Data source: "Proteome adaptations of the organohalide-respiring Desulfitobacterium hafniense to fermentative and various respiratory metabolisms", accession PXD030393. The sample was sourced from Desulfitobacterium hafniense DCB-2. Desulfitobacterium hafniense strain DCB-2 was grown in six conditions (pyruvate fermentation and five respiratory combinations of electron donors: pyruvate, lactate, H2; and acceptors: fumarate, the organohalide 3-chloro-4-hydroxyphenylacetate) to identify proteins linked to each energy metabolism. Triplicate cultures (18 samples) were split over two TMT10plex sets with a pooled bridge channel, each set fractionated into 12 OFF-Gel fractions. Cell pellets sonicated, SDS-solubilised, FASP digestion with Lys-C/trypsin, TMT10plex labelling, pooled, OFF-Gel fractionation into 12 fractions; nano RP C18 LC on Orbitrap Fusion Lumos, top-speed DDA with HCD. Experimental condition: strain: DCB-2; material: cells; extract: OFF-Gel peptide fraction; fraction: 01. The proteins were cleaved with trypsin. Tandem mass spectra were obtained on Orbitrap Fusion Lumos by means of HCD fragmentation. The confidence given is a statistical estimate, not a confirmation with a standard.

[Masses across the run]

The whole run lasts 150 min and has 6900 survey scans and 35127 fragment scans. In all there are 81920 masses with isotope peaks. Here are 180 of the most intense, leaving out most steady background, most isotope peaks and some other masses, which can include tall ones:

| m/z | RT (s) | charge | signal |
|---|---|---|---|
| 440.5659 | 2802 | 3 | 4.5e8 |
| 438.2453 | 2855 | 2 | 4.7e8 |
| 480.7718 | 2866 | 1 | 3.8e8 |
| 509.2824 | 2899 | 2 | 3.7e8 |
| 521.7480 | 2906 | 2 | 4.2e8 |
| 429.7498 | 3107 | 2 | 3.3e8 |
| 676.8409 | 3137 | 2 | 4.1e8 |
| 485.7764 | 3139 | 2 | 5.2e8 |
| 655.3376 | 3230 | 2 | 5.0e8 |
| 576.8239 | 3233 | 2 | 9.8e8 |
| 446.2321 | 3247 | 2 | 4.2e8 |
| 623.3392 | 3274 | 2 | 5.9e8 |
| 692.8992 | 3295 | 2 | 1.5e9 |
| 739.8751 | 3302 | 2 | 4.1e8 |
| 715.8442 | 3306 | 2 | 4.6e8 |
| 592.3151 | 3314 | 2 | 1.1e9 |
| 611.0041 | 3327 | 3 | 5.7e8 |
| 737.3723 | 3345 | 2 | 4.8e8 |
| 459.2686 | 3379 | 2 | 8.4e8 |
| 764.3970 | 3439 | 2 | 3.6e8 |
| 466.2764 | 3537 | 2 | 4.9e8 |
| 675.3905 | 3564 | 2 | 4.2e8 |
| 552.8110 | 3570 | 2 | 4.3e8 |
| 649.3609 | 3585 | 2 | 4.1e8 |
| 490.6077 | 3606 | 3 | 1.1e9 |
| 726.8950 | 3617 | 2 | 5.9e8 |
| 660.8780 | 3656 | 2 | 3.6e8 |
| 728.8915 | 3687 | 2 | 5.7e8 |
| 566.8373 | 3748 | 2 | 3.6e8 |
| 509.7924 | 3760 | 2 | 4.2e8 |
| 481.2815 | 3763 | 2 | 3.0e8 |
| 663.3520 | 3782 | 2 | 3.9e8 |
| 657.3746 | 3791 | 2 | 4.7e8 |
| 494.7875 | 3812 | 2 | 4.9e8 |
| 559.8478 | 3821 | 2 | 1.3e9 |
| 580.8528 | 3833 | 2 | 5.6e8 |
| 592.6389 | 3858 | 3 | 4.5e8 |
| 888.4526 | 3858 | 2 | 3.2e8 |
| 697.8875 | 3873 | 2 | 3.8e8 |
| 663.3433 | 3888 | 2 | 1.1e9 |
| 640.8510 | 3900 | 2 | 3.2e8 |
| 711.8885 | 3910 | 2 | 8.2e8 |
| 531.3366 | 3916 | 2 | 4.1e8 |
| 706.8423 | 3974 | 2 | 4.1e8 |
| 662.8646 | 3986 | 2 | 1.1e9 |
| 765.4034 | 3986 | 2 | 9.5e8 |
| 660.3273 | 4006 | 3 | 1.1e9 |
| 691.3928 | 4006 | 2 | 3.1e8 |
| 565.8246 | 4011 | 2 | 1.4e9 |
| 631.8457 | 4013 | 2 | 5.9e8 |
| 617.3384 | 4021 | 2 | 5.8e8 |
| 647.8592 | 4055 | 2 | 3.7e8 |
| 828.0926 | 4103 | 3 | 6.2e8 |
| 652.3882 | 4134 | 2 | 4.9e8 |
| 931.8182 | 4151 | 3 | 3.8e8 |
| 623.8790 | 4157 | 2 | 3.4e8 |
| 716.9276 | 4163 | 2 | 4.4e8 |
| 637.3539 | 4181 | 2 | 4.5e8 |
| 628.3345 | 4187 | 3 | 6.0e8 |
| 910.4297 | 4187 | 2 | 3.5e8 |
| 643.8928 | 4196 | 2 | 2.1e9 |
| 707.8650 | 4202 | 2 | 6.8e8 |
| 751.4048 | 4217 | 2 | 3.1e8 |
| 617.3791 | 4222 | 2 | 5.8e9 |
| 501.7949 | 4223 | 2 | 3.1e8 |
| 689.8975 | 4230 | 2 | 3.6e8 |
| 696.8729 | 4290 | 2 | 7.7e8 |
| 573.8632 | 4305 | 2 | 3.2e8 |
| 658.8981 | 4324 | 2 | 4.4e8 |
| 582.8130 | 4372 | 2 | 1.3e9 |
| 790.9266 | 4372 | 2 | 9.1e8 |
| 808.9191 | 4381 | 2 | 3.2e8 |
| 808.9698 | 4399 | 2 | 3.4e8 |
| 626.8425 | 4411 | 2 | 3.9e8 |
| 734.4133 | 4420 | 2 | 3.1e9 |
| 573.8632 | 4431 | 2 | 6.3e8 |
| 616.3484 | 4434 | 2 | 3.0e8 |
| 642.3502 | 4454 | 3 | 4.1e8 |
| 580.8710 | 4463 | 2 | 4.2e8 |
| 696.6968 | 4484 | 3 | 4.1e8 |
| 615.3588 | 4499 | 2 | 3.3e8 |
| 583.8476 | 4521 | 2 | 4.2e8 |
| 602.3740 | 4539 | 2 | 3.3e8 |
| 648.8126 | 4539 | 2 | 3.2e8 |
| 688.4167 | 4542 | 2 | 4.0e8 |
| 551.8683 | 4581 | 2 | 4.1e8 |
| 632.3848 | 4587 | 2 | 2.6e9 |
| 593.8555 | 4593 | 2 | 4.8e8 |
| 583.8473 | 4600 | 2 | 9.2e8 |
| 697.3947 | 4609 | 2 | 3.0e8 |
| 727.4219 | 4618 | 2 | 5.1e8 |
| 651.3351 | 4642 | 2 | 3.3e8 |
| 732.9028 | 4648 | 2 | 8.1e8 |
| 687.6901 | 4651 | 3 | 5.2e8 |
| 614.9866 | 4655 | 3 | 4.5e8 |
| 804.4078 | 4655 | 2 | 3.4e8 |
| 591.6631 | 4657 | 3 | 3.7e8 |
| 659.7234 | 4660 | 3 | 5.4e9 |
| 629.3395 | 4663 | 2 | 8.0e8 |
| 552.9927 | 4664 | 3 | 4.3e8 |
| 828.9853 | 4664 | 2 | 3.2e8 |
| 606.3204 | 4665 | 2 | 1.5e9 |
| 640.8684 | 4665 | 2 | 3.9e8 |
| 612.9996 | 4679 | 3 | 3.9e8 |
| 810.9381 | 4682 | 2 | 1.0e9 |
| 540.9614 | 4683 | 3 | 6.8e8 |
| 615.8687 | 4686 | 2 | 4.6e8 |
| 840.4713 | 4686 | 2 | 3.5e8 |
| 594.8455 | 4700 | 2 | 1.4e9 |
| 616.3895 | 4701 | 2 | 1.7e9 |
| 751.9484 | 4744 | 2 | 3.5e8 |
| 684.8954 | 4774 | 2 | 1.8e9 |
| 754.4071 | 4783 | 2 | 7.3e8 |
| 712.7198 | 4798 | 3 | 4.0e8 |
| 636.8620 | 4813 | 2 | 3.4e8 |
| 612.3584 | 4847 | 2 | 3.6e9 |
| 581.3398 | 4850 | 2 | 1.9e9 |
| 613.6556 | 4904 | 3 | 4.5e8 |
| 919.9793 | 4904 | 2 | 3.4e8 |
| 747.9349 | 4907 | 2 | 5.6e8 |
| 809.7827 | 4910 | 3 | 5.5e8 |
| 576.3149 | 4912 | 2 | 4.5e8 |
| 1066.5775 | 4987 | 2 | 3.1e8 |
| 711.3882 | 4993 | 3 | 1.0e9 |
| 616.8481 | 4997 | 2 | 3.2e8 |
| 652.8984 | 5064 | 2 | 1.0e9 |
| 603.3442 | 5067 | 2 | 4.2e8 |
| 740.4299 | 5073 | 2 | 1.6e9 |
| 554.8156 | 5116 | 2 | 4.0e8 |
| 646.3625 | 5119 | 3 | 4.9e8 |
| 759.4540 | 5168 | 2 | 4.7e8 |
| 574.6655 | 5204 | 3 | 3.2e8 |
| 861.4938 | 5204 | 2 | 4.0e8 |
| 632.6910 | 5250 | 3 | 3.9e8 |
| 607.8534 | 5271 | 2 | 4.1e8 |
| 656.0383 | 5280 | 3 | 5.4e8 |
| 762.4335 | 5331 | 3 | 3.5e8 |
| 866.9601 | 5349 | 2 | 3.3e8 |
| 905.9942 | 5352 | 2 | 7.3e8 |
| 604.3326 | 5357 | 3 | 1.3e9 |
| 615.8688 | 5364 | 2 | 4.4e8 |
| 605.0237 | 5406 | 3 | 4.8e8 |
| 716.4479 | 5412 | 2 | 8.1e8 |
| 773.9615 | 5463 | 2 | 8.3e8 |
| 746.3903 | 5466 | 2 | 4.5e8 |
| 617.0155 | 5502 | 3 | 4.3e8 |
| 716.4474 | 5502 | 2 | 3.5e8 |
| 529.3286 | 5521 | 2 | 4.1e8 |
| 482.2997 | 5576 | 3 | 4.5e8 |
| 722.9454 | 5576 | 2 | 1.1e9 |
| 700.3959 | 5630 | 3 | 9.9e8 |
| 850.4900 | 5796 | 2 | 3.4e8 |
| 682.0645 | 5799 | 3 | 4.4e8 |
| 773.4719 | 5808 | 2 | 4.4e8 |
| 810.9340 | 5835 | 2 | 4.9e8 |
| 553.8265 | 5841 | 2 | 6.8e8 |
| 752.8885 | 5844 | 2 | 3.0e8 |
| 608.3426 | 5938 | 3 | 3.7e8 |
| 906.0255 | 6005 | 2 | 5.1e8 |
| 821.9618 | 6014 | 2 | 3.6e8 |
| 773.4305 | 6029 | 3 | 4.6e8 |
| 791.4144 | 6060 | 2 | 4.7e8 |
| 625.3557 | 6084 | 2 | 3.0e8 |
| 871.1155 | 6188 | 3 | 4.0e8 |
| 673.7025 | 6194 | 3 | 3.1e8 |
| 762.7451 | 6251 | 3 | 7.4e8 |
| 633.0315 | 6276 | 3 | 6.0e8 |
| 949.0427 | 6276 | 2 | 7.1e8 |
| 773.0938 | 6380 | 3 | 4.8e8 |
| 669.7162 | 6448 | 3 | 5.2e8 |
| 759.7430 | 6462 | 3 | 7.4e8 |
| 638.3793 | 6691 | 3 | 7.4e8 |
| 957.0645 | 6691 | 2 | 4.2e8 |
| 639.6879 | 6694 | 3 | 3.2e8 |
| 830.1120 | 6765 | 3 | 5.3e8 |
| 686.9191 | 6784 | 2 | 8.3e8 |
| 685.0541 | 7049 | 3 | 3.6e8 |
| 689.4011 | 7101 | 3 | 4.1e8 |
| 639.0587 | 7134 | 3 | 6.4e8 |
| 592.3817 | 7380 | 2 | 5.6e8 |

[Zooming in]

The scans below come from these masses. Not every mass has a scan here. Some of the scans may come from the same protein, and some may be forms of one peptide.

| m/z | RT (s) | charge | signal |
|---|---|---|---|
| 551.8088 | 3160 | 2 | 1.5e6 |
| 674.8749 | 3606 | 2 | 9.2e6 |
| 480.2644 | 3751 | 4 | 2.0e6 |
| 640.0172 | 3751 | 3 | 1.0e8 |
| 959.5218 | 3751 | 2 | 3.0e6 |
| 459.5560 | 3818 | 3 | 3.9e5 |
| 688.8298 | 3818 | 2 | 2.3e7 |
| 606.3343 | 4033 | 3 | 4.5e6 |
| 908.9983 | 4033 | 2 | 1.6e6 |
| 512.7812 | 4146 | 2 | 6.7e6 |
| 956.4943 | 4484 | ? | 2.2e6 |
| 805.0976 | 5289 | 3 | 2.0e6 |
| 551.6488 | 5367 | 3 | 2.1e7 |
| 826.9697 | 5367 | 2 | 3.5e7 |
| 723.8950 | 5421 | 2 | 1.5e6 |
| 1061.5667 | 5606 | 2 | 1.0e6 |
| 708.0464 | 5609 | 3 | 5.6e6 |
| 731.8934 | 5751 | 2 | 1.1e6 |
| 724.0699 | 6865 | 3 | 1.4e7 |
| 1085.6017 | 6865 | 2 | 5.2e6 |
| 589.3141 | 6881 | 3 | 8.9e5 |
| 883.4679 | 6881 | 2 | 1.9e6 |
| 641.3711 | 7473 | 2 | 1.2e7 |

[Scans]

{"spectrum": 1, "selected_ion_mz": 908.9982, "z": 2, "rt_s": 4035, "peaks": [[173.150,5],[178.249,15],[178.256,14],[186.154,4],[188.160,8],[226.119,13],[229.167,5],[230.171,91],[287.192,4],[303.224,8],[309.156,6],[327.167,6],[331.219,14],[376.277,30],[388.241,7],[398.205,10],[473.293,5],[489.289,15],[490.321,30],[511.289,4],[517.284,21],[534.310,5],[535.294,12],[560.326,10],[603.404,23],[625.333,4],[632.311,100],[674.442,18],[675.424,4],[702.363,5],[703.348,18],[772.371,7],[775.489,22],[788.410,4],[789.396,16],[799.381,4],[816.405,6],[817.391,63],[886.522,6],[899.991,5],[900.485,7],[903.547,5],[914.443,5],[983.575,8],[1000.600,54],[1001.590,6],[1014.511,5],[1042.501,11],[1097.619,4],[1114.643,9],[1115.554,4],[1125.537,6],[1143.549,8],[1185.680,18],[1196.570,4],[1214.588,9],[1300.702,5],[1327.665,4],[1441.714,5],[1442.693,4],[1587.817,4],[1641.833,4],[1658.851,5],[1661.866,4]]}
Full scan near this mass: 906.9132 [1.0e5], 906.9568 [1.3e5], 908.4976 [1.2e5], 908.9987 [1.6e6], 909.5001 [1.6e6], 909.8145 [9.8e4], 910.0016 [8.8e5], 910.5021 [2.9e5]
Putative IDs:
#1 [+229.1629]-TGEN[+0.9840]ANPQTALNK[+229.1629], 0.99
Source protein: Putative K(+)-stimulated pyrophosphate-energized sodium pump (hppA, B8FXV7)
Fragment annotation: 376.277 [y1], 490.321 [y2], 603.404 [y3], 674.442 [y4], 775.489 [y5], 903.547 [y6], 1000.600 [y7], 1114.643 [y8], 1185.680 [y9], 1300.702 [y10], 331.219 [b1], 388.241 [b2], 517.284 [b3], 632.311 [b4], 703.348 [b5], 817.391 [b6], 914.443 [b7], 1042.501 [b8], 1143.549 [b9], 1214.588 [b10], 1327.665 [b11], 1441.714 [b12], 473.293 [y2-NH3], 886.522 [y6-NH3], 983.575 [y7-NH3], 1097.619 [y8-NH3], 799.381 [b6-H2O], 1125.537 [b9-H2O], 1196.570 [b10-H2O], 303.224 [a1], 489.289 [a3], 789.396 [a6], 1014.511 [a8], 1115.554 [a9], 899.991 [prec-H2O++], 900.485 [prec-NH3++], 226.119 [internal-PQ], 309.156 [internal-PQT-H2O], 327.167 [internal-PQT], 398.205 [internal-PQTA], 511.289 [internal-PQTAL], 625.333 [internal-PQTALN], 230.171 [cleaved tag]

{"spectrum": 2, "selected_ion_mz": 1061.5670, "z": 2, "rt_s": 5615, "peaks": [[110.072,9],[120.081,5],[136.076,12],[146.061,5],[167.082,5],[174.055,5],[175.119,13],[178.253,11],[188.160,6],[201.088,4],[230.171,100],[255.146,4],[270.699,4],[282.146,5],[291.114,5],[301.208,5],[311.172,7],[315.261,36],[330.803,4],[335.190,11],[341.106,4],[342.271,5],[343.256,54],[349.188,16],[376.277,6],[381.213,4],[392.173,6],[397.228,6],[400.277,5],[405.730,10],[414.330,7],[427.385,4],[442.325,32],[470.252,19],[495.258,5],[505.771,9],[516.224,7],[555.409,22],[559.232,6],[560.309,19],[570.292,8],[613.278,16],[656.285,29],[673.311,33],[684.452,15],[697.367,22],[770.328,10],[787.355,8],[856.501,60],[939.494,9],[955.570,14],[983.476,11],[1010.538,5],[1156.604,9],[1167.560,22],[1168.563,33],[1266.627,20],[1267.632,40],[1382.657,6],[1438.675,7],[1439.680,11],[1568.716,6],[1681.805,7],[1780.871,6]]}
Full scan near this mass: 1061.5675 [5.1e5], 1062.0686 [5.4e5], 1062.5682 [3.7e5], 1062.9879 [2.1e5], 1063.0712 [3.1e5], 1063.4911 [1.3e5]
Putative IDs:
#1 [+229.1629]-IVLEGDVPSPVNPPSGC[+57.0215]R, 0.99
Source protein: Oligopeptide/dipeptide ABC transporter, ATPase subunit (Dhaf_3017, B8FZX9)
Fragment annotation: 175.119 [y1], 392.173 [y3], 673.311 [y6], 787.355 [y7], 983.476 [y9], 1167.560 [y11], 1266.627 [y12], 1438.675 [y14], 343.256 [b1], 442.325 [b2], 555.409 [b3], 684.452 [b4], 856.501 [b6], 955.570 [b7], 559.232 [y5-NH3], 656.285 [y6-NH3], 770.328 [y7-NH3], 315.261 [a1], 414.330 [a2], 282.146 [internal-PSP], 311.172 [internal-PVN], 381.213 [internal-VPSP], 495.258 [internal-PSPVN], 230.171 [cleaved tag], 1439.680 [y14 M+1]

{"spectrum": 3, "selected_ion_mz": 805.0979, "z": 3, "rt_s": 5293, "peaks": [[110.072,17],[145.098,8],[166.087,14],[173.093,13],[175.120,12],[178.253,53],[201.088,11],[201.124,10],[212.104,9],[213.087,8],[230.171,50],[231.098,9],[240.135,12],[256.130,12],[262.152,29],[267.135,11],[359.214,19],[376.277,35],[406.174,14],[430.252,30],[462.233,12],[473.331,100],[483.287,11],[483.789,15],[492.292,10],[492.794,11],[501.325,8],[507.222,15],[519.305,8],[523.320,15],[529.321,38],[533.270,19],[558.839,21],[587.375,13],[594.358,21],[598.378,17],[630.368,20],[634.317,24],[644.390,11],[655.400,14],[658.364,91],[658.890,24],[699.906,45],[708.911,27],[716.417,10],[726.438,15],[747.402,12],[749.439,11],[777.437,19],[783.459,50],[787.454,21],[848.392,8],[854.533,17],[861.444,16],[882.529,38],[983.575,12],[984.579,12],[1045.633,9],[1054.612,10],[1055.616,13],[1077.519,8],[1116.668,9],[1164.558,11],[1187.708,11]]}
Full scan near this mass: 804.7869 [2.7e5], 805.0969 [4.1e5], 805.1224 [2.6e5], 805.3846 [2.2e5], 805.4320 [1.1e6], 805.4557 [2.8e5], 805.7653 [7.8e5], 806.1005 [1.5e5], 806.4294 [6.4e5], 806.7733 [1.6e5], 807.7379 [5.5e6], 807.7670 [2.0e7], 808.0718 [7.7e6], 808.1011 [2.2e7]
Putative IDs:
#1 [+229.1629]-K[+229.1629]VTEEAAQTVM[+15.9949]AEQGVTF, 0.80
Source protein: Pyruvate, phosphate dikinase (Dhaf_4251, B8FUI7), if the peptide is right
Fragment annotation: 166.087 [y1], 267.135 [y2], 1045.633 [b5], 523.320 [b5++], 1116.668 [b6], 558.839 [b6++], 1187.708 [b7], 594.358 [b7++], 708.911 [b9++], 533.270 [y5-H2O], 699.906 [b9-H2O++], 749.439 [b10-H2O++], 230.171 [cleaved tag]

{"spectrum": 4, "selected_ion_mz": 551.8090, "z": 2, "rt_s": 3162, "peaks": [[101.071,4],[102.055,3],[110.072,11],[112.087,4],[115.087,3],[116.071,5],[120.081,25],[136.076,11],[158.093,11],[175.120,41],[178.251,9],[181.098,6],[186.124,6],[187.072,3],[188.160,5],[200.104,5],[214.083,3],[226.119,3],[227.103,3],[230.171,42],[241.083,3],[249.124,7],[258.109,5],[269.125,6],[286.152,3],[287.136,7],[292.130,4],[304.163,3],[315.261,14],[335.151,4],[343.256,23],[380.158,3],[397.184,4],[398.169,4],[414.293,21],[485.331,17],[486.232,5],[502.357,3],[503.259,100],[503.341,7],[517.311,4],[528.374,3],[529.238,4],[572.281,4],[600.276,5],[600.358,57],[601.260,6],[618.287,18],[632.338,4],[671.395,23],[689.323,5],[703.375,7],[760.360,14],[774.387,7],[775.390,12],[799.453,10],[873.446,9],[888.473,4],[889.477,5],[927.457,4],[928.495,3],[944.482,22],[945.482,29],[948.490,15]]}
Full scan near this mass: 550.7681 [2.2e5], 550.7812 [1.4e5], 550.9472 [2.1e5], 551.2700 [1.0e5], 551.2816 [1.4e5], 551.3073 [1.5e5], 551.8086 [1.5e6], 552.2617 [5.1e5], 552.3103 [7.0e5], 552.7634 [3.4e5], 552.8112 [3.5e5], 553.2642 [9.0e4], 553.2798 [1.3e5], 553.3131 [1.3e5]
Putative IDs:
#1 [+229.1629]-LAAN[+0.9840]AQER, 0.99
Source protein: Oligopeptide/dipeptide ABC transporter, ATPase subunit (Dhaf_3017, B8FZX9)
Fragment annotation: 175.120 [y1], 304.163 [y2], 503.259 [y4], 618.287 [y5], 689.323 [y6], 760.360 [y7], 343.256 [b1], 414.293 [b2], 485.331 [b3], 600.358 [b4], 671.395 [b5], 799.453 [b6], 928.495 [b7], 158.093 [y1-NH3], 286.152 [y2-H2O], 287.136 [y2-NH3], 486.232 [y4-NH3], 600.276 [y5-H2O], 601.260 [y5-NH3], 315.261 [a1], 187.072 [internal-AN[+0.9840]], 200.104 [internal-AQ], 258.109 [internal-QE], 101.071 [Imm-Q], 102.055 [Imm-E], 112.087 [Imm-R-NH3], 230.171 [cleaved tag]

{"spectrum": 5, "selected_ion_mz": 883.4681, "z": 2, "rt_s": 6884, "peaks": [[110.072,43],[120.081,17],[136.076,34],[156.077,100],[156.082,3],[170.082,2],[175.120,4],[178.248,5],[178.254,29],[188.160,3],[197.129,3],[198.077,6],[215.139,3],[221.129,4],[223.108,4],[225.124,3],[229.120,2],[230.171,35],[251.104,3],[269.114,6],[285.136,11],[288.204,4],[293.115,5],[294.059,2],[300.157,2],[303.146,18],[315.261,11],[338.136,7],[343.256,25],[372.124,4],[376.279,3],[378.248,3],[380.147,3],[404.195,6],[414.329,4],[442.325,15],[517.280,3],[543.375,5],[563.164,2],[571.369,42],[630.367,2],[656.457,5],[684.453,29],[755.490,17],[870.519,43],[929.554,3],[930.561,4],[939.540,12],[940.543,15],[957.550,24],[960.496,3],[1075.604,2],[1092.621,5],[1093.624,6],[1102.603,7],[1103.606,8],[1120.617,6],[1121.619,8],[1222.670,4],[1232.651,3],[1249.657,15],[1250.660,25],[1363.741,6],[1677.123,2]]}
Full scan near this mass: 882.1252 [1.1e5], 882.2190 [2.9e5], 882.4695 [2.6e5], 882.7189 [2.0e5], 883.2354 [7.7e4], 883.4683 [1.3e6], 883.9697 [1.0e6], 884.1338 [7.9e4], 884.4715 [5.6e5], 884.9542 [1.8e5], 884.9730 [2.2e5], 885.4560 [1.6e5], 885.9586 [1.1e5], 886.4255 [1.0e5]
Putative IDs:
#1 [+229.1629]-LVELADSYELTFH, 0.99
Source protein: Oligopeptide/dipeptide ABC transporter, ATPase subunit (Dhaf_3017, B8FZX9)
Fragment annotation: 156.077 [y1], 303.146 [y2], 404.195 [y3], 517.280 [y4], 343.256 [b1], 442.325 [b2], 571.369 [b3], 684.453 [b4], 755.490 [b5], 870.519 [b6], 957.550 [b7], 1120.617 [b8], 1249.657 [b9], 285.136 [y2-H2O], 939.540 [b7-H2O], 1102.603 [b8-H2O], 315.261 [a1], 414.329 [a2], 543.375 [a3], 656.457 [a4], 929.554 [a7], 1092.621 [a8], 197.129 [internal-LT-H2O], 215.139 [internal-LT], 223.108 [internal-SY-CO], 229.120 [internal-VE], 251.104 [internal-SY], 293.115 [internal-YE], 300.157 [internal-LAD], 380.147 [internal-SYE], 110.072 [Imm-H], 120.081 [Imm-F], 136.076 [Imm-Y], 230.171 [cleaved tag], 1093.624 [a8 M+1], 1103.606 [b8-H2O M+1], 1121.619 [b8 M+1]

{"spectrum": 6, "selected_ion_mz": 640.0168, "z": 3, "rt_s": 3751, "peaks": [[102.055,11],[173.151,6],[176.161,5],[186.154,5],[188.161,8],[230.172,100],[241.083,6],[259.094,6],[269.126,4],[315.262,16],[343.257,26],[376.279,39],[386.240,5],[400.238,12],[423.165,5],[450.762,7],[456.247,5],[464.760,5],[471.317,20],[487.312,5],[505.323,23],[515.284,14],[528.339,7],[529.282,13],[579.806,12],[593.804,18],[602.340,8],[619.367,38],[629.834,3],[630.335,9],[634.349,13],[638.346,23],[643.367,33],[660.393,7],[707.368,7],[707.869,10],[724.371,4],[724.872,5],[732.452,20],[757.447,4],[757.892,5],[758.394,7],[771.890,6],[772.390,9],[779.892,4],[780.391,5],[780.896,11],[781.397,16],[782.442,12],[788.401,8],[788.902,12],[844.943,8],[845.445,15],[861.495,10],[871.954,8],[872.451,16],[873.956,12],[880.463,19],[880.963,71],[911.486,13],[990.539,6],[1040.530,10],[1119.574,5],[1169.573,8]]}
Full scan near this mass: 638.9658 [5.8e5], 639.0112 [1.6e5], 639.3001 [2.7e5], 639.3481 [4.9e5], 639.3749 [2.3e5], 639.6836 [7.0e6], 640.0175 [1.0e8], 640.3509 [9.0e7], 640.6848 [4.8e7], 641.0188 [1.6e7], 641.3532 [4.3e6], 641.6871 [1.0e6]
Putative IDs:
#1 [+229.1629]-LQGDREEELNEK[+229.1629], 0.99
Source protein: Pyruvate, phosphate dikinase (Dhaf_4251, B8FUI7)
Fragment annotation: 376.279 [y1], 505.323 [y2], 619.367 [y3], 732.452 [y4], 861.495 [y5], 990.539 [y6], 1119.574 [y7], 638.346 [y8++], 724.371 [y10++], 788.401 [y11++], 343.257 [b1], 471.317 [b2], 528.339 [b3], 643.367 [b4], 400.238 [b5++], 464.760 [b6++], 529.282 [b7++], 593.804 [b8++], 707.368 [b10++], 771.890 [b11++], 487.312 [y2-H2O], 602.340 [y3-NH3], 629.834 [y8-NH3++], 779.892 [y11-NH3++], 782.442 [b5-NH3], 911.486 [b6-NH3], 456.247 [b6-NH3++], 1040.530 [b7-NH3], 1169.573 [b8-NH3], 315.262 [a1], 634.349 [prec-NH3+++], 241.083 [internal-EE-H2O], 259.094 [internal-EE], 102.055 [Imm-E], 230.172 [cleaved tag], 707.869 [b10++ M+1], 724.872 [y10++ M+1], 772.390 [b11++ M+1], 780.391 [y11-NH3++ M+1], 788.902 [y11++ M+1]

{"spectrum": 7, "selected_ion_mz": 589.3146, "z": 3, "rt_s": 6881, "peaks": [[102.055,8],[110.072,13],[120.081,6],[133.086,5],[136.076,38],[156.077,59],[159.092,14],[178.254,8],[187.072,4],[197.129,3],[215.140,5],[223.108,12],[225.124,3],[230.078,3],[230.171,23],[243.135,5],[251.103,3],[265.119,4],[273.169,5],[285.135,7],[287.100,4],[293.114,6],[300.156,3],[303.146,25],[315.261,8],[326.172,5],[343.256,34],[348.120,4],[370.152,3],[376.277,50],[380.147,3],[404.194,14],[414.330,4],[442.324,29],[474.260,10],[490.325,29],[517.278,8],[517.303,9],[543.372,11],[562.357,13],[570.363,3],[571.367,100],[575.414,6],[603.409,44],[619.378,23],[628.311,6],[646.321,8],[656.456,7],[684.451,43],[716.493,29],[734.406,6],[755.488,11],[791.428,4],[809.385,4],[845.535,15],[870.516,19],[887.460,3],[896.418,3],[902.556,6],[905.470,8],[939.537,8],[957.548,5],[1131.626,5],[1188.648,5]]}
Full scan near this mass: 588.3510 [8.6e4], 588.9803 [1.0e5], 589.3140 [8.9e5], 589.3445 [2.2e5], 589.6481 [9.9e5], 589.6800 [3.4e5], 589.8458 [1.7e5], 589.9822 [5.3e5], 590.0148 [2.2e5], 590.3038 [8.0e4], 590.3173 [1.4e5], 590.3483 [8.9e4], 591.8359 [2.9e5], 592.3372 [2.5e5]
Same neutral mass as scan 5, in a different charge state and at about the same time. The peaks in common include scan 5's b4, b5, b6, b7, y1, y2, y3 and y4.
Putative IDs:
#1 [+229.1629]-LVELADSYELTFH, 0.99
Source protein: Oligopeptide/dipeptide ABC transporter, ATPase subunit (Dhaf_3017, B8FZX9)
Fragment annotation: 156.077 [y1], 303.146 [y2], 404.194 [y3], 517.278 [y4], 646.321 [y5], 809.385 [y6], 896.418 [y7], 343.256 [b1], 442.324 [b2], 571.367 [b3], 684.451 [b4], 755.488 [b5], 870.516 [b6], 957.548 [b7], 285.135 [y2-H2O], 628.311 [y5-H2O], 939.537 [b7-H2O], 315.261 [a1], 414.330 [a2], 543.372 [a3], 656.456 [a4], 187.072 [internal-AD], 197.129 [internal-LT-H2O], 215.140 [internal-LT], 223.108 [internal-SY-CO], 225.124 [internal-EL-H2O], 243.135 [internal-EL], 251.103 [internal-SY], 265.119 [internal-YE-CO], 293.114 [internal-YE], 300.156 [internal-LAD], 380.147 [internal-SYE], 102.055 [Imm-E], 110.072 [Imm-H], 120.081 [Imm-F], 136.076 [Imm-Y], 230.171 [cleaved tag]

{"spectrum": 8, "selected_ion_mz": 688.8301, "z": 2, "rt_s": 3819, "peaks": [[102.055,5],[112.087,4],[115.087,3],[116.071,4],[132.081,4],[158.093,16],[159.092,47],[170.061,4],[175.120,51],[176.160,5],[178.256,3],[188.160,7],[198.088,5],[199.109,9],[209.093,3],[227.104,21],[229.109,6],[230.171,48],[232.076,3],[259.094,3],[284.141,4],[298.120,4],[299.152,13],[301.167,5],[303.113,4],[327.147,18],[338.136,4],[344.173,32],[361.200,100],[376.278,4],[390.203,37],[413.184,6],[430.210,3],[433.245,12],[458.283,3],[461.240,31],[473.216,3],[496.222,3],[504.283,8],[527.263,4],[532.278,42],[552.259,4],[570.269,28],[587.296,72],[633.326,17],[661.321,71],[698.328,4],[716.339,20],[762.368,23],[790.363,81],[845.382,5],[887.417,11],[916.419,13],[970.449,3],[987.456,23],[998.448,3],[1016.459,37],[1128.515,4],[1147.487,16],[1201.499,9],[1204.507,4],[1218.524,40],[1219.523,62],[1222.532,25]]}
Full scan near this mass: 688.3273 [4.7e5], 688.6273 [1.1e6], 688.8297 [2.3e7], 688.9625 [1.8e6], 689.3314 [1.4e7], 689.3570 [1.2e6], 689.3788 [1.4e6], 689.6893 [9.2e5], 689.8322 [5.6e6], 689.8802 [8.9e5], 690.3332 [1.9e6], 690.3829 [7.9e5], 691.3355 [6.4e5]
Putative IDs:
#1 [+229.1629]-C[+57.0215]AAEEPEWR, 0.99
Source protein: Oligopeptide/dipeptide ABC transporter, ATPase subunit (Dhaf_3017, B8FZX9)
Fragment annotation: 175.120 [y1], 361.200 [y2], 587.296 [y4], 716.339 [y5], 845.382 [y6], 916.419 [y7], 987.456 [y8], 390.203 [b1], 461.240 [b2], 532.278 [b3], 661.321 [b4], 790.363 [b5], 887.417 [b6], 1016.459 [b7], 158.093 [y1-NH3], 344.173 [y2-NH3], 473.216 [y3-NH3], 570.269 [y4-NH3], 698.328 [y5-H2O], 998.448 [b7-H2O], 433.245 [a2], 504.283 [a3], 633.326 [a4], 762.368 [a5], 199.109 [internal-EP-CO], 209.093 [internal-EP-H2O], 227.104 [internal-EP], 259.094 [internal-EE], 413.184 [internal-PEW], 102.055 [Imm-E], 112.087 [Imm-R-NH3], 159.092 [Imm-W], 230.171 [cleaved tag]

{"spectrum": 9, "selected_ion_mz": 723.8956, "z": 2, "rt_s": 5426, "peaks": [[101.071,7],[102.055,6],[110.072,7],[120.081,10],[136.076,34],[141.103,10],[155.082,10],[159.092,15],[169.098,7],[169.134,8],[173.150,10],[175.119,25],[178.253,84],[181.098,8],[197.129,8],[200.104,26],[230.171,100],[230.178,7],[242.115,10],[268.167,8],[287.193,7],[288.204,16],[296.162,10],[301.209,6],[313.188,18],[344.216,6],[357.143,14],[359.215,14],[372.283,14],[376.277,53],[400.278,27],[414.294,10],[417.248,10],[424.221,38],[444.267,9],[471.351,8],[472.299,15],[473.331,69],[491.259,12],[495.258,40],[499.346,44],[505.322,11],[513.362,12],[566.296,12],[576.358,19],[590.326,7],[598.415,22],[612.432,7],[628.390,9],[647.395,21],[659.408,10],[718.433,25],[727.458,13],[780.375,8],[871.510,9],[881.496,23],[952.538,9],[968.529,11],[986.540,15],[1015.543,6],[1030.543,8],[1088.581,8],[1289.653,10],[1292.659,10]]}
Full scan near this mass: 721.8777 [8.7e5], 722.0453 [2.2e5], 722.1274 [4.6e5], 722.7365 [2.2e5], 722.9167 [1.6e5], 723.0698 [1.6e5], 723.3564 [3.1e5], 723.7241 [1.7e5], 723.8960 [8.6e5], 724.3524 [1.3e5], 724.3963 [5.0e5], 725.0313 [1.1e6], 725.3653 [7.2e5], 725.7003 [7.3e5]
Putative IDs:
#1 [+229.1629]-ELLGW[+15.9949]ADEIR, 0.35
Source protein: Pyruvate, phosphate dikinase (Dhaf_4251, B8FUI7), if the peptide is right
Fragment annotation: 175.119 [y1], 288.204 [y2], 417.248 [y3], 1088.581 [y9], 359.215 [b1], 472.299 [b2], 1030.543 [b7], 102.055 [Imm-E], 159.092 [Imm-W], 230.171 [cleaved tag]

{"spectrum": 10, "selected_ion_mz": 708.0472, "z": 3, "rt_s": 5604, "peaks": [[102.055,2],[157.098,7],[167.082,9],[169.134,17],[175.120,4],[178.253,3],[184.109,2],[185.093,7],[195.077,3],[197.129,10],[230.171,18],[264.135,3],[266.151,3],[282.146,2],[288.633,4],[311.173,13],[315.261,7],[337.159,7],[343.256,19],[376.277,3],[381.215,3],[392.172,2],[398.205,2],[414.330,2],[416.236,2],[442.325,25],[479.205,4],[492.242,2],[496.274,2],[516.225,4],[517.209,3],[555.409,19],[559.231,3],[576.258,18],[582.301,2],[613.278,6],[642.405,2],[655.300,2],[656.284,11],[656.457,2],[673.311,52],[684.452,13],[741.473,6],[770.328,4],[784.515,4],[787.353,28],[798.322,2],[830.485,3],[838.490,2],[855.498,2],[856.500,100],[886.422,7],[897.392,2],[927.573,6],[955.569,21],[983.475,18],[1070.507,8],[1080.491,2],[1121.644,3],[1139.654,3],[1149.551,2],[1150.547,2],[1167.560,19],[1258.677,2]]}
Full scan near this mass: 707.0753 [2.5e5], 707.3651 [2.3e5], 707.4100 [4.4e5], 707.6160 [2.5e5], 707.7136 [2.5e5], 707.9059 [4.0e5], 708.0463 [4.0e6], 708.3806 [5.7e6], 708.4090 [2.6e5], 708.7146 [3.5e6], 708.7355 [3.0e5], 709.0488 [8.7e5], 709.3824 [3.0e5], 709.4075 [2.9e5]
The same neutral mass as scan 2, in a different charge state and at about the same time. The peaks in common include scan 2's b6, b7, y1, y3, y6, y7, y9 and y11.
Putative IDs:
#1 [+229.1629]-IVLEGDVPSPVNPPSGC[+57.0215]R, 0.99
Source protein: Oligopeptide/dipeptide ABC transporter, ATPase subunit (Dhaf_3017, B8FZX9)
Fragment annotation: 175.120 [y1], 392.172 [y3], 479.205 [y4], 576.258 [y5], 288.633 [y5++], 673.311 [y6], 337.159 [y6++], 787.353 [y7], 886.422 [y8], 983.475 [y9], 492.242 [y9++], 1070.507 [y10], 1167.560 [y11], 343.256 [b1], 442.325 [b2], 555.409 [b3], 684.452 [b4], 741.473 [b5], 856.500 [b6], 955.569 [b7], 1139.654 [b9], 559.231 [y5-NH3], 655.300 [y6-H2O], 656.284 [y6-NH3], 770.328 [y7-NH3], 1149.551 [y11-H2O], 838.490 [b6-H2O], 1121.644 [b9-H2O], 315.261 [a1], 414.330 [a2], 656.457 [a4], 927.573 [a7], 157.098 [internal-PS-CO], 167.082 [internal-PS-H2O], 169.134 [internal-VP-CO], 185.093 [internal-PS], 197.129 [internal-VP], 264.135 [internal-PSP-H2O], 282.146 [internal-PSP], 311.173 [internal-PVN], 381.215 [internal-VPSP], 398.205 [internal-SPVN], 102.055 [Imm-E], 230.171 [cleaved tag]

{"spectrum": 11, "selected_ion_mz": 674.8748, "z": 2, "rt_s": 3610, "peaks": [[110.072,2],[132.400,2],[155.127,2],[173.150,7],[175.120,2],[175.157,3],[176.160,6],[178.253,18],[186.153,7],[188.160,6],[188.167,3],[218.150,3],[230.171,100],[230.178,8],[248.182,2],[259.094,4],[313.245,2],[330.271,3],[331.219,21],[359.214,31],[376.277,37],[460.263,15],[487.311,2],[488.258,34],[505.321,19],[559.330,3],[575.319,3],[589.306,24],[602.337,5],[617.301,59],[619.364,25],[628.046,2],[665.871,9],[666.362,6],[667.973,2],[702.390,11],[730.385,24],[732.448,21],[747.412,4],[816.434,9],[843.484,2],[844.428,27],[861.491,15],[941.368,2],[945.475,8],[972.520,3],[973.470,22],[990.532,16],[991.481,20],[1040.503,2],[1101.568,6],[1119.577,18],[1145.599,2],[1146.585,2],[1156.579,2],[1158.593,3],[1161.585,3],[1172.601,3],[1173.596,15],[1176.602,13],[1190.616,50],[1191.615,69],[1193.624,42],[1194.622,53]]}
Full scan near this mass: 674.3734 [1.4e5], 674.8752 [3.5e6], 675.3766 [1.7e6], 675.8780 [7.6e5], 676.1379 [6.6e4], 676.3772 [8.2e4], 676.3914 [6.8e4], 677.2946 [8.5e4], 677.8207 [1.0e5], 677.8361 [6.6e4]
Compared with scan 6, the neutral mass is about 569.29 Da lighter. Shared peaks include that scan's y1, y2, y3, y4, y5 and y6.
Putative IDs:
#1 [+229.1629]-EEELNEK[+229.1629], 0.99
Source protein: Pyruvate, phosphate dikinase (Dhaf_4251, B8FUI7)
Fragment annotation: 376.277 [y1], 505.321 [y2], 619.364 [y3], 732.448 [y4], 861.491 [y5], 990.532 [y6], 359.214 [b1], 488.258 [b2], 617.301 [b3], 730.385 [b4], 844.428 [b5], 973.470 [b6], 487.311 [y2-H2O], 602.337 [y3-NH3], 843.484 [y5-H2O], 972.520 [y6-H2O], 331.219 [a1], 460.263 [a2], 589.306 [a3], 702.390 [a4], 816.434 [a5], 945.475 [a6], 665.871 [prec-H2O++], 666.362 [prec-NH3++], 259.094 [internal-EE], 230.171 [cleaved tag]

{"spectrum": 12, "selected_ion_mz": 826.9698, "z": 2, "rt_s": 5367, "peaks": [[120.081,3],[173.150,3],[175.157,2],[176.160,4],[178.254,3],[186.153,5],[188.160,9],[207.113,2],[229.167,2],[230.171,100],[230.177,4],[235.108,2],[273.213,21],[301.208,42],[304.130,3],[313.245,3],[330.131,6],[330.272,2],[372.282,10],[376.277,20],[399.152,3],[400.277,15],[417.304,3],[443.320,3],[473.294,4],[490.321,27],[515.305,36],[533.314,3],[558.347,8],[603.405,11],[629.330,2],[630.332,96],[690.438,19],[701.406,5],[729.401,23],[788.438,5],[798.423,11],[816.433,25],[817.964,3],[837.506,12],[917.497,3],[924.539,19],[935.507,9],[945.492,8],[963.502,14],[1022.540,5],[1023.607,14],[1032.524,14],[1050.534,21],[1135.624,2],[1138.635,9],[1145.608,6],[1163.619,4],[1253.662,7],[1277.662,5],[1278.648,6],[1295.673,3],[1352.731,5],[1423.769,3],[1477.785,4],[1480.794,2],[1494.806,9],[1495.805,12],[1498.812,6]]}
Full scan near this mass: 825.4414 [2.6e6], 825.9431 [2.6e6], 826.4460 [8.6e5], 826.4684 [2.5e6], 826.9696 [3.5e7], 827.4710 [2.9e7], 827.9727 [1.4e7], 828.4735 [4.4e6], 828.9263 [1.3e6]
Putative IDs:
#1 [+229.1629]-AVDDVSFSINK[+229.1629], 0.99
Source protein: Oligopeptide/dipeptide ABC transporter, ATPase subunit (Dhaf_3017, B8FZX9)
Fragment annotation: 376.277 [y1], 490.321 [y2], 603.405 [y3], 690.438 [y4], 837.506 [y5], 924.539 [y6], 1023.607 [y7], 1138.635 [y8], 1253.662 [y9], 1352.731 [y10], 301.208 [b1], 400.277 [b2], 515.305 [b3], 630.332 [b4], 729.401 [b5], 816.433 [b6], 963.502 [b7], 1050.534 [b8], 1163.619 [b9], 1277.662 [b10], 473.294 [y2-NH3], 798.423 [b6-H2O], 945.492 [b7-H2O], 1032.524 [b8-H2O], 1145.608 [b9-H2O], 273.213 [a1], 372.282 [a2], 701.406 [a5], 788.438 [a6], 935.507 [a7], 1022.540 [a8], 1135.624 [a9], 817.964 [prec-H2O++], 207.113 [internal-SF-CO], 235.108 [internal-SF], 330.131 [internal-VDD], 120.081 [Imm-F], 230.171 [cleaved tag]

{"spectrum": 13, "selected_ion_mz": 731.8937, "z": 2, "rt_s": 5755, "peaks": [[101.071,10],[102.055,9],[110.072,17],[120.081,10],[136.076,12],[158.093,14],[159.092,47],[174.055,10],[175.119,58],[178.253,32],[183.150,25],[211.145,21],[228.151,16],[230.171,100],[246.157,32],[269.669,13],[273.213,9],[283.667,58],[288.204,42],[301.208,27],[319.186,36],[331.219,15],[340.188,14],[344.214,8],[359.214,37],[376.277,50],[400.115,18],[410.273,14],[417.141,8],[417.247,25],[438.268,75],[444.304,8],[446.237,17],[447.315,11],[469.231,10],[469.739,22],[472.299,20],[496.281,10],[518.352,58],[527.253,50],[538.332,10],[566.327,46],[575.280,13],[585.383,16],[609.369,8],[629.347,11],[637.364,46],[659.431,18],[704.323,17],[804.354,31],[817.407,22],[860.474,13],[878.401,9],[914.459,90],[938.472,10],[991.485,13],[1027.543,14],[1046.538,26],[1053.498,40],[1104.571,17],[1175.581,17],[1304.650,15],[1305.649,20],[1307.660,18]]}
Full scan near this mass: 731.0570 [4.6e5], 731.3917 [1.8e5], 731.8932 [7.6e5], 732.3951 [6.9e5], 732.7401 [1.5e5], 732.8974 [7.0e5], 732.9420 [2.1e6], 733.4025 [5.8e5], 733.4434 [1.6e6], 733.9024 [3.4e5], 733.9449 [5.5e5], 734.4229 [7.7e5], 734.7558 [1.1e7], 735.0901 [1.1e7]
Putative IDs:
#1 [+229.1629]-ELLGW[+31.9898]ADEIR, 0.90
Source protein: Pyruvate, phosphate dikinase (Dhaf_4251, B8FUI7)
Fragment annotation: 175.119 [y1], 288.204 [y2], 417.247 [y3], 878.401 [y7], 991.485 [y8], 1104.571 [y9], 359.214 [b1], 472.299 [b2], 585.383 [b3], 860.474 [b5], 1046.538 [b7], 1175.581 [b8], 158.093 [y1-NH3], 804.354 [y6-NH3], 331.219 [a1], 444.304 [a2], 102.055 [Imm-E], 159.092 [Imm-W], 230.171 [cleaved tag]

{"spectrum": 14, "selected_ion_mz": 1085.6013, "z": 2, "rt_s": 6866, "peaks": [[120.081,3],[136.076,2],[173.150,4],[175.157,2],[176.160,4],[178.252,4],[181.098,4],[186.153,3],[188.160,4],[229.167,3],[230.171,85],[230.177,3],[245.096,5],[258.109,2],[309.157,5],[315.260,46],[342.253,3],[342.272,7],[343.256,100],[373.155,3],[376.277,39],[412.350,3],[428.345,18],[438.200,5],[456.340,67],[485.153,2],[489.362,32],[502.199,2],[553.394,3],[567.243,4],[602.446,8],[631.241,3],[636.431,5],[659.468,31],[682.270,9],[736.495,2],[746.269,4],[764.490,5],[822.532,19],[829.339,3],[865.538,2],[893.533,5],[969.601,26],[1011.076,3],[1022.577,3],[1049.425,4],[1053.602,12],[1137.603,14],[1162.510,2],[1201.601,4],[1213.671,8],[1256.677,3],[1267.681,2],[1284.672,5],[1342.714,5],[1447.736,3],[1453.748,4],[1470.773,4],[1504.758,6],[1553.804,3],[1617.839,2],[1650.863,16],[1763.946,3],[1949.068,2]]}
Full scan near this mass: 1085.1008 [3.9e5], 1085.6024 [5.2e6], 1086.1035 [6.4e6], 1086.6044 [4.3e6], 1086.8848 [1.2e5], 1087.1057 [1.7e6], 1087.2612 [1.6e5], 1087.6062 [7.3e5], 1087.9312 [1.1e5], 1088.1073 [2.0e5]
Putative IDs:
#1 [+229.1629]-LLPM[+15.9949]QEEDFYGILK[+229.1629], 0.99
Source protein: Pyruvate, phosphate dikinase (Dhaf_4251, B8FUI7)
Fragment annotation: 376.277 [y1], 489.362 [y2], 602.446 [y3], 659.468 [y4], 822.532 [y5], 969.601 [y6], 1213.671 [y8], 1342.714 [y9], 1470.773 [y10], 343.256 [b1], 456.340 [b2], 553.394 [b3], 1201.601 [b8], 1453.748 [y10-NH3], 1553.804 [y11-CH4SO], 1650.863 [y12-CH4SO], 1763.946 [y13-CH4SO], 636.431 [b4-CH4SO], 764.490 [b5-CH4SO], 893.533 [b6-CH4SO], 1022.577 [b7-CH4SO], 1137.603 [b8-CH4SO], 1284.672 [b9-CH4SO], 1447.736 [b10-CH4SO], 1504.758 [b11-CH4SO], 1617.839 [b12-CH4SO], 315.260 [a1], 428.345 [a2], 1053.602 [prec-CH4SO++], 245.096 [internal-PM[+15.9949]], 258.109 [internal-QE], 373.155 [internal-PM[+15.9949]Q], 502.199 [internal-PM[+15.9949]QE], 631.241 [internal-PM[+15.9949]QEE], 746.269 [internal-PM[+15.9949]QEED], 120.081 [Imm-F], 136.076 [Imm-Y], 230.171 [cleaved tag]

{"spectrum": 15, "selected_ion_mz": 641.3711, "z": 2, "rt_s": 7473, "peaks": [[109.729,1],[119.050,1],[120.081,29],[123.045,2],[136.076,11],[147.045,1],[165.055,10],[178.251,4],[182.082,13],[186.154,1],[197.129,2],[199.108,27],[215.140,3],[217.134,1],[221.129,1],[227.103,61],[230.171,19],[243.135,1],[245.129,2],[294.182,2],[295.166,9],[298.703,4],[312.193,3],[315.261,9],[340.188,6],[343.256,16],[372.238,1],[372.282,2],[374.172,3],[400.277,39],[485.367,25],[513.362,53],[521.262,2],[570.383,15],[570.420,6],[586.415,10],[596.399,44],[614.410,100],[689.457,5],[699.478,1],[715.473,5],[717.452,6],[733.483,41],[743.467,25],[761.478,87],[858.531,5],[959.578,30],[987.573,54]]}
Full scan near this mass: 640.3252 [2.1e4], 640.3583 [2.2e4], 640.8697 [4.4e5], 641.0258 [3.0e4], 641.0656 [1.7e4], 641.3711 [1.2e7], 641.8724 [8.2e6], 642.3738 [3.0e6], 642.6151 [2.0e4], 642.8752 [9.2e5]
Putative IDs:
#1 [+229.1629]-LGITFPEIY, 0.99
Source protein: Pyruvate, phosphate dikinase (Dhaf_4251, B8FUI7)
Fragment annotation: 182.082 [y1], 295.166 [y2], 521.262 [y4], 343.256 [b1], 400.277 [b2], 513.362 [b3], 614.410 [b4], 761.478 [b5], 858.531 [b6], 987.573 [b7], 596.399 [b4-H2O], 743.467 [b5-H2O], 315.261 [a1], 372.282 [a2], 485.367 [a3], 586.415 [a4], 733.483 [a5], 959.578 [a7], 197.129 [internal-IT-H2O], 199.108 [internal-PE-CO], 215.140 [internal-IT], 217.134 [internal-FP-CO], 227.103 [internal-PE], 243.135 [internal-EI], 245.129 [internal-FP], 340.188 [internal-PEI], 374.172 [internal-FPE], 120.081 [Imm-F], 136.076 [Imm-Y], 230.171 [cleaved tag]

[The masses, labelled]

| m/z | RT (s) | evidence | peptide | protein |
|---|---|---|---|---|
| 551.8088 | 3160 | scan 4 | [+229.1629]-LAAN[+0.9840]AQER | Oligopeptide/dipeptide ABC transporter, ATPase subunit (B8FZX9) |
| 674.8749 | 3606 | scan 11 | [+229.1629]-EEELNEK[+229.1629] | Pyruvate, phosphate dikinase (B8FUI7) |
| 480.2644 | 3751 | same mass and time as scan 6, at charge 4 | [+229.1629]-LQGDREEELNEK[+229.1629] | Pyruvate, phosphate dikinase (B8FUI7) |
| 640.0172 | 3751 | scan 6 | [+229.1629]-LQGDREEELNEK[+229.1629] | Pyruvate, phosphate dikinase (B8FUI7) |
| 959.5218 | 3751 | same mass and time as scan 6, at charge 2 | [+229.1629]-LQGDREEELNEK[+229.1629] | Pyruvate, phosphate dikinase (B8FUI7) |
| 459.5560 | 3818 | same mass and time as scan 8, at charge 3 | [+229.1629]-C[+57.0215]AAEEPEWR | Oligopeptide/dipeptide ABC transporter, ATPase subunit (B8FZX9) |
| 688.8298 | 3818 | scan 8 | [+229.1629]-C[+57.0215]AAEEPEWR | Oligopeptide/dipeptide ABC transporter, ATPase subunit (B8FZX9) |
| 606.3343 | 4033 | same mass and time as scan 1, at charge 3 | [+229.1629]-TGEN[+0.9840]ANPQTALNK[+229.1629] | hppA |
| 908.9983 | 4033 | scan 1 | [+229.1629]-TGEN[+0.9840]ANPQTALNK[+229.1629] | hppA |
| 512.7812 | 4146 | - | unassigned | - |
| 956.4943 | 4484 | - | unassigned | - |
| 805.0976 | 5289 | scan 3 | [+229.1629]-K[+229.1629]VTEEAAQTVM[+15.9949]AEQGVTF (uncertain) | Pyruvate, phosphate dikinase (B8FUI7), if the peptide is right |
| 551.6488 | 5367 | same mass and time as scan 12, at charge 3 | [+229.1629]-AVDDVSFSINK[+229.1629] | Oligopeptide/dipeptide ABC transporter, ATPase subunit (B8FZX9) |
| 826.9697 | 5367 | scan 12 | [+229.1629]-AVDDVSFSINK[+229.1629] | Oligopeptide/dipeptide ABC transporter, ATPase subunit (B8FZX9) |
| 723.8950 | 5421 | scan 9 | [+229.1629]-ELLGW[+15.9949]ADEIR (only a guess) | Pyruvate, phosphate dikinase (B8FUI7), if the peptide is right |
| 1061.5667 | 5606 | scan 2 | [+229.1629]-IVLEGDVPSPVNPPSGC[+57.0215]R | Oligopeptide/dipeptide ABC transporter, ATPase subunit (B8FZX9) |
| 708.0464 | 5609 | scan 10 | [+229.1629]-IVLEGDVPSPVNPPSGC[+57.0215]R | Oligopeptide/dipeptide ABC transporter, ATPase subunit (B8FZX9) |
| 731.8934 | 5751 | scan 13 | [+229.1629]-ELLGW[+31.9898]ADEIR | Pyruvate, phosphate dikinase (B8FUI7) |
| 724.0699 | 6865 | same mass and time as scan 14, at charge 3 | [+229.1629]-LLPM[+15.9949]QEEDFYGILK[+229.1629] | Pyruvate, phosphate dikinase (B8FUI7) |
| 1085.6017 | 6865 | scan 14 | [+229.1629]-LLPM[+15.9949]QEEDFYGILK[+229.1629] | Pyruvate, phosphate dikinase (B8FUI7) |
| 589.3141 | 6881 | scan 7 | [+229.1629]-LVELADSYELTFH | Oligopeptide/dipeptide ABC transporter, ATPase subunit (B8FZX9) |
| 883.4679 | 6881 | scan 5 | [+229.1629]-LVELADSYELTFH | Oligopeptide/dipeptide ABC transporter, ATPase subunit (B8FZX9) |
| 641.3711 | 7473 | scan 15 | [+229.1629]-LGITFPEIY | Pyruvate, phosphate dikinase (B8FUI7) |

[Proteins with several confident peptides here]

- Scans 2, 4, 5, 7, 8, 10 and 12: 5 peptides of Oligopeptide/dipeptide ABC transporter, ATPase subunit (Dhaf_3017, B8FZX9). These scans cover residues 32-42, 123-130, 233-245, 272-289 and 301-309 of its 326 residues.
- Scans 6, 11, 13, 14 and 15: 5 peptides of Pyruvate, phosphate dikinase (Dhaf_4251, B8FUI7). These scans cover residues 521-530, 592-605, 640-651 and 675-683 of its 882 residues. Scans 3 and 9 may belong here too.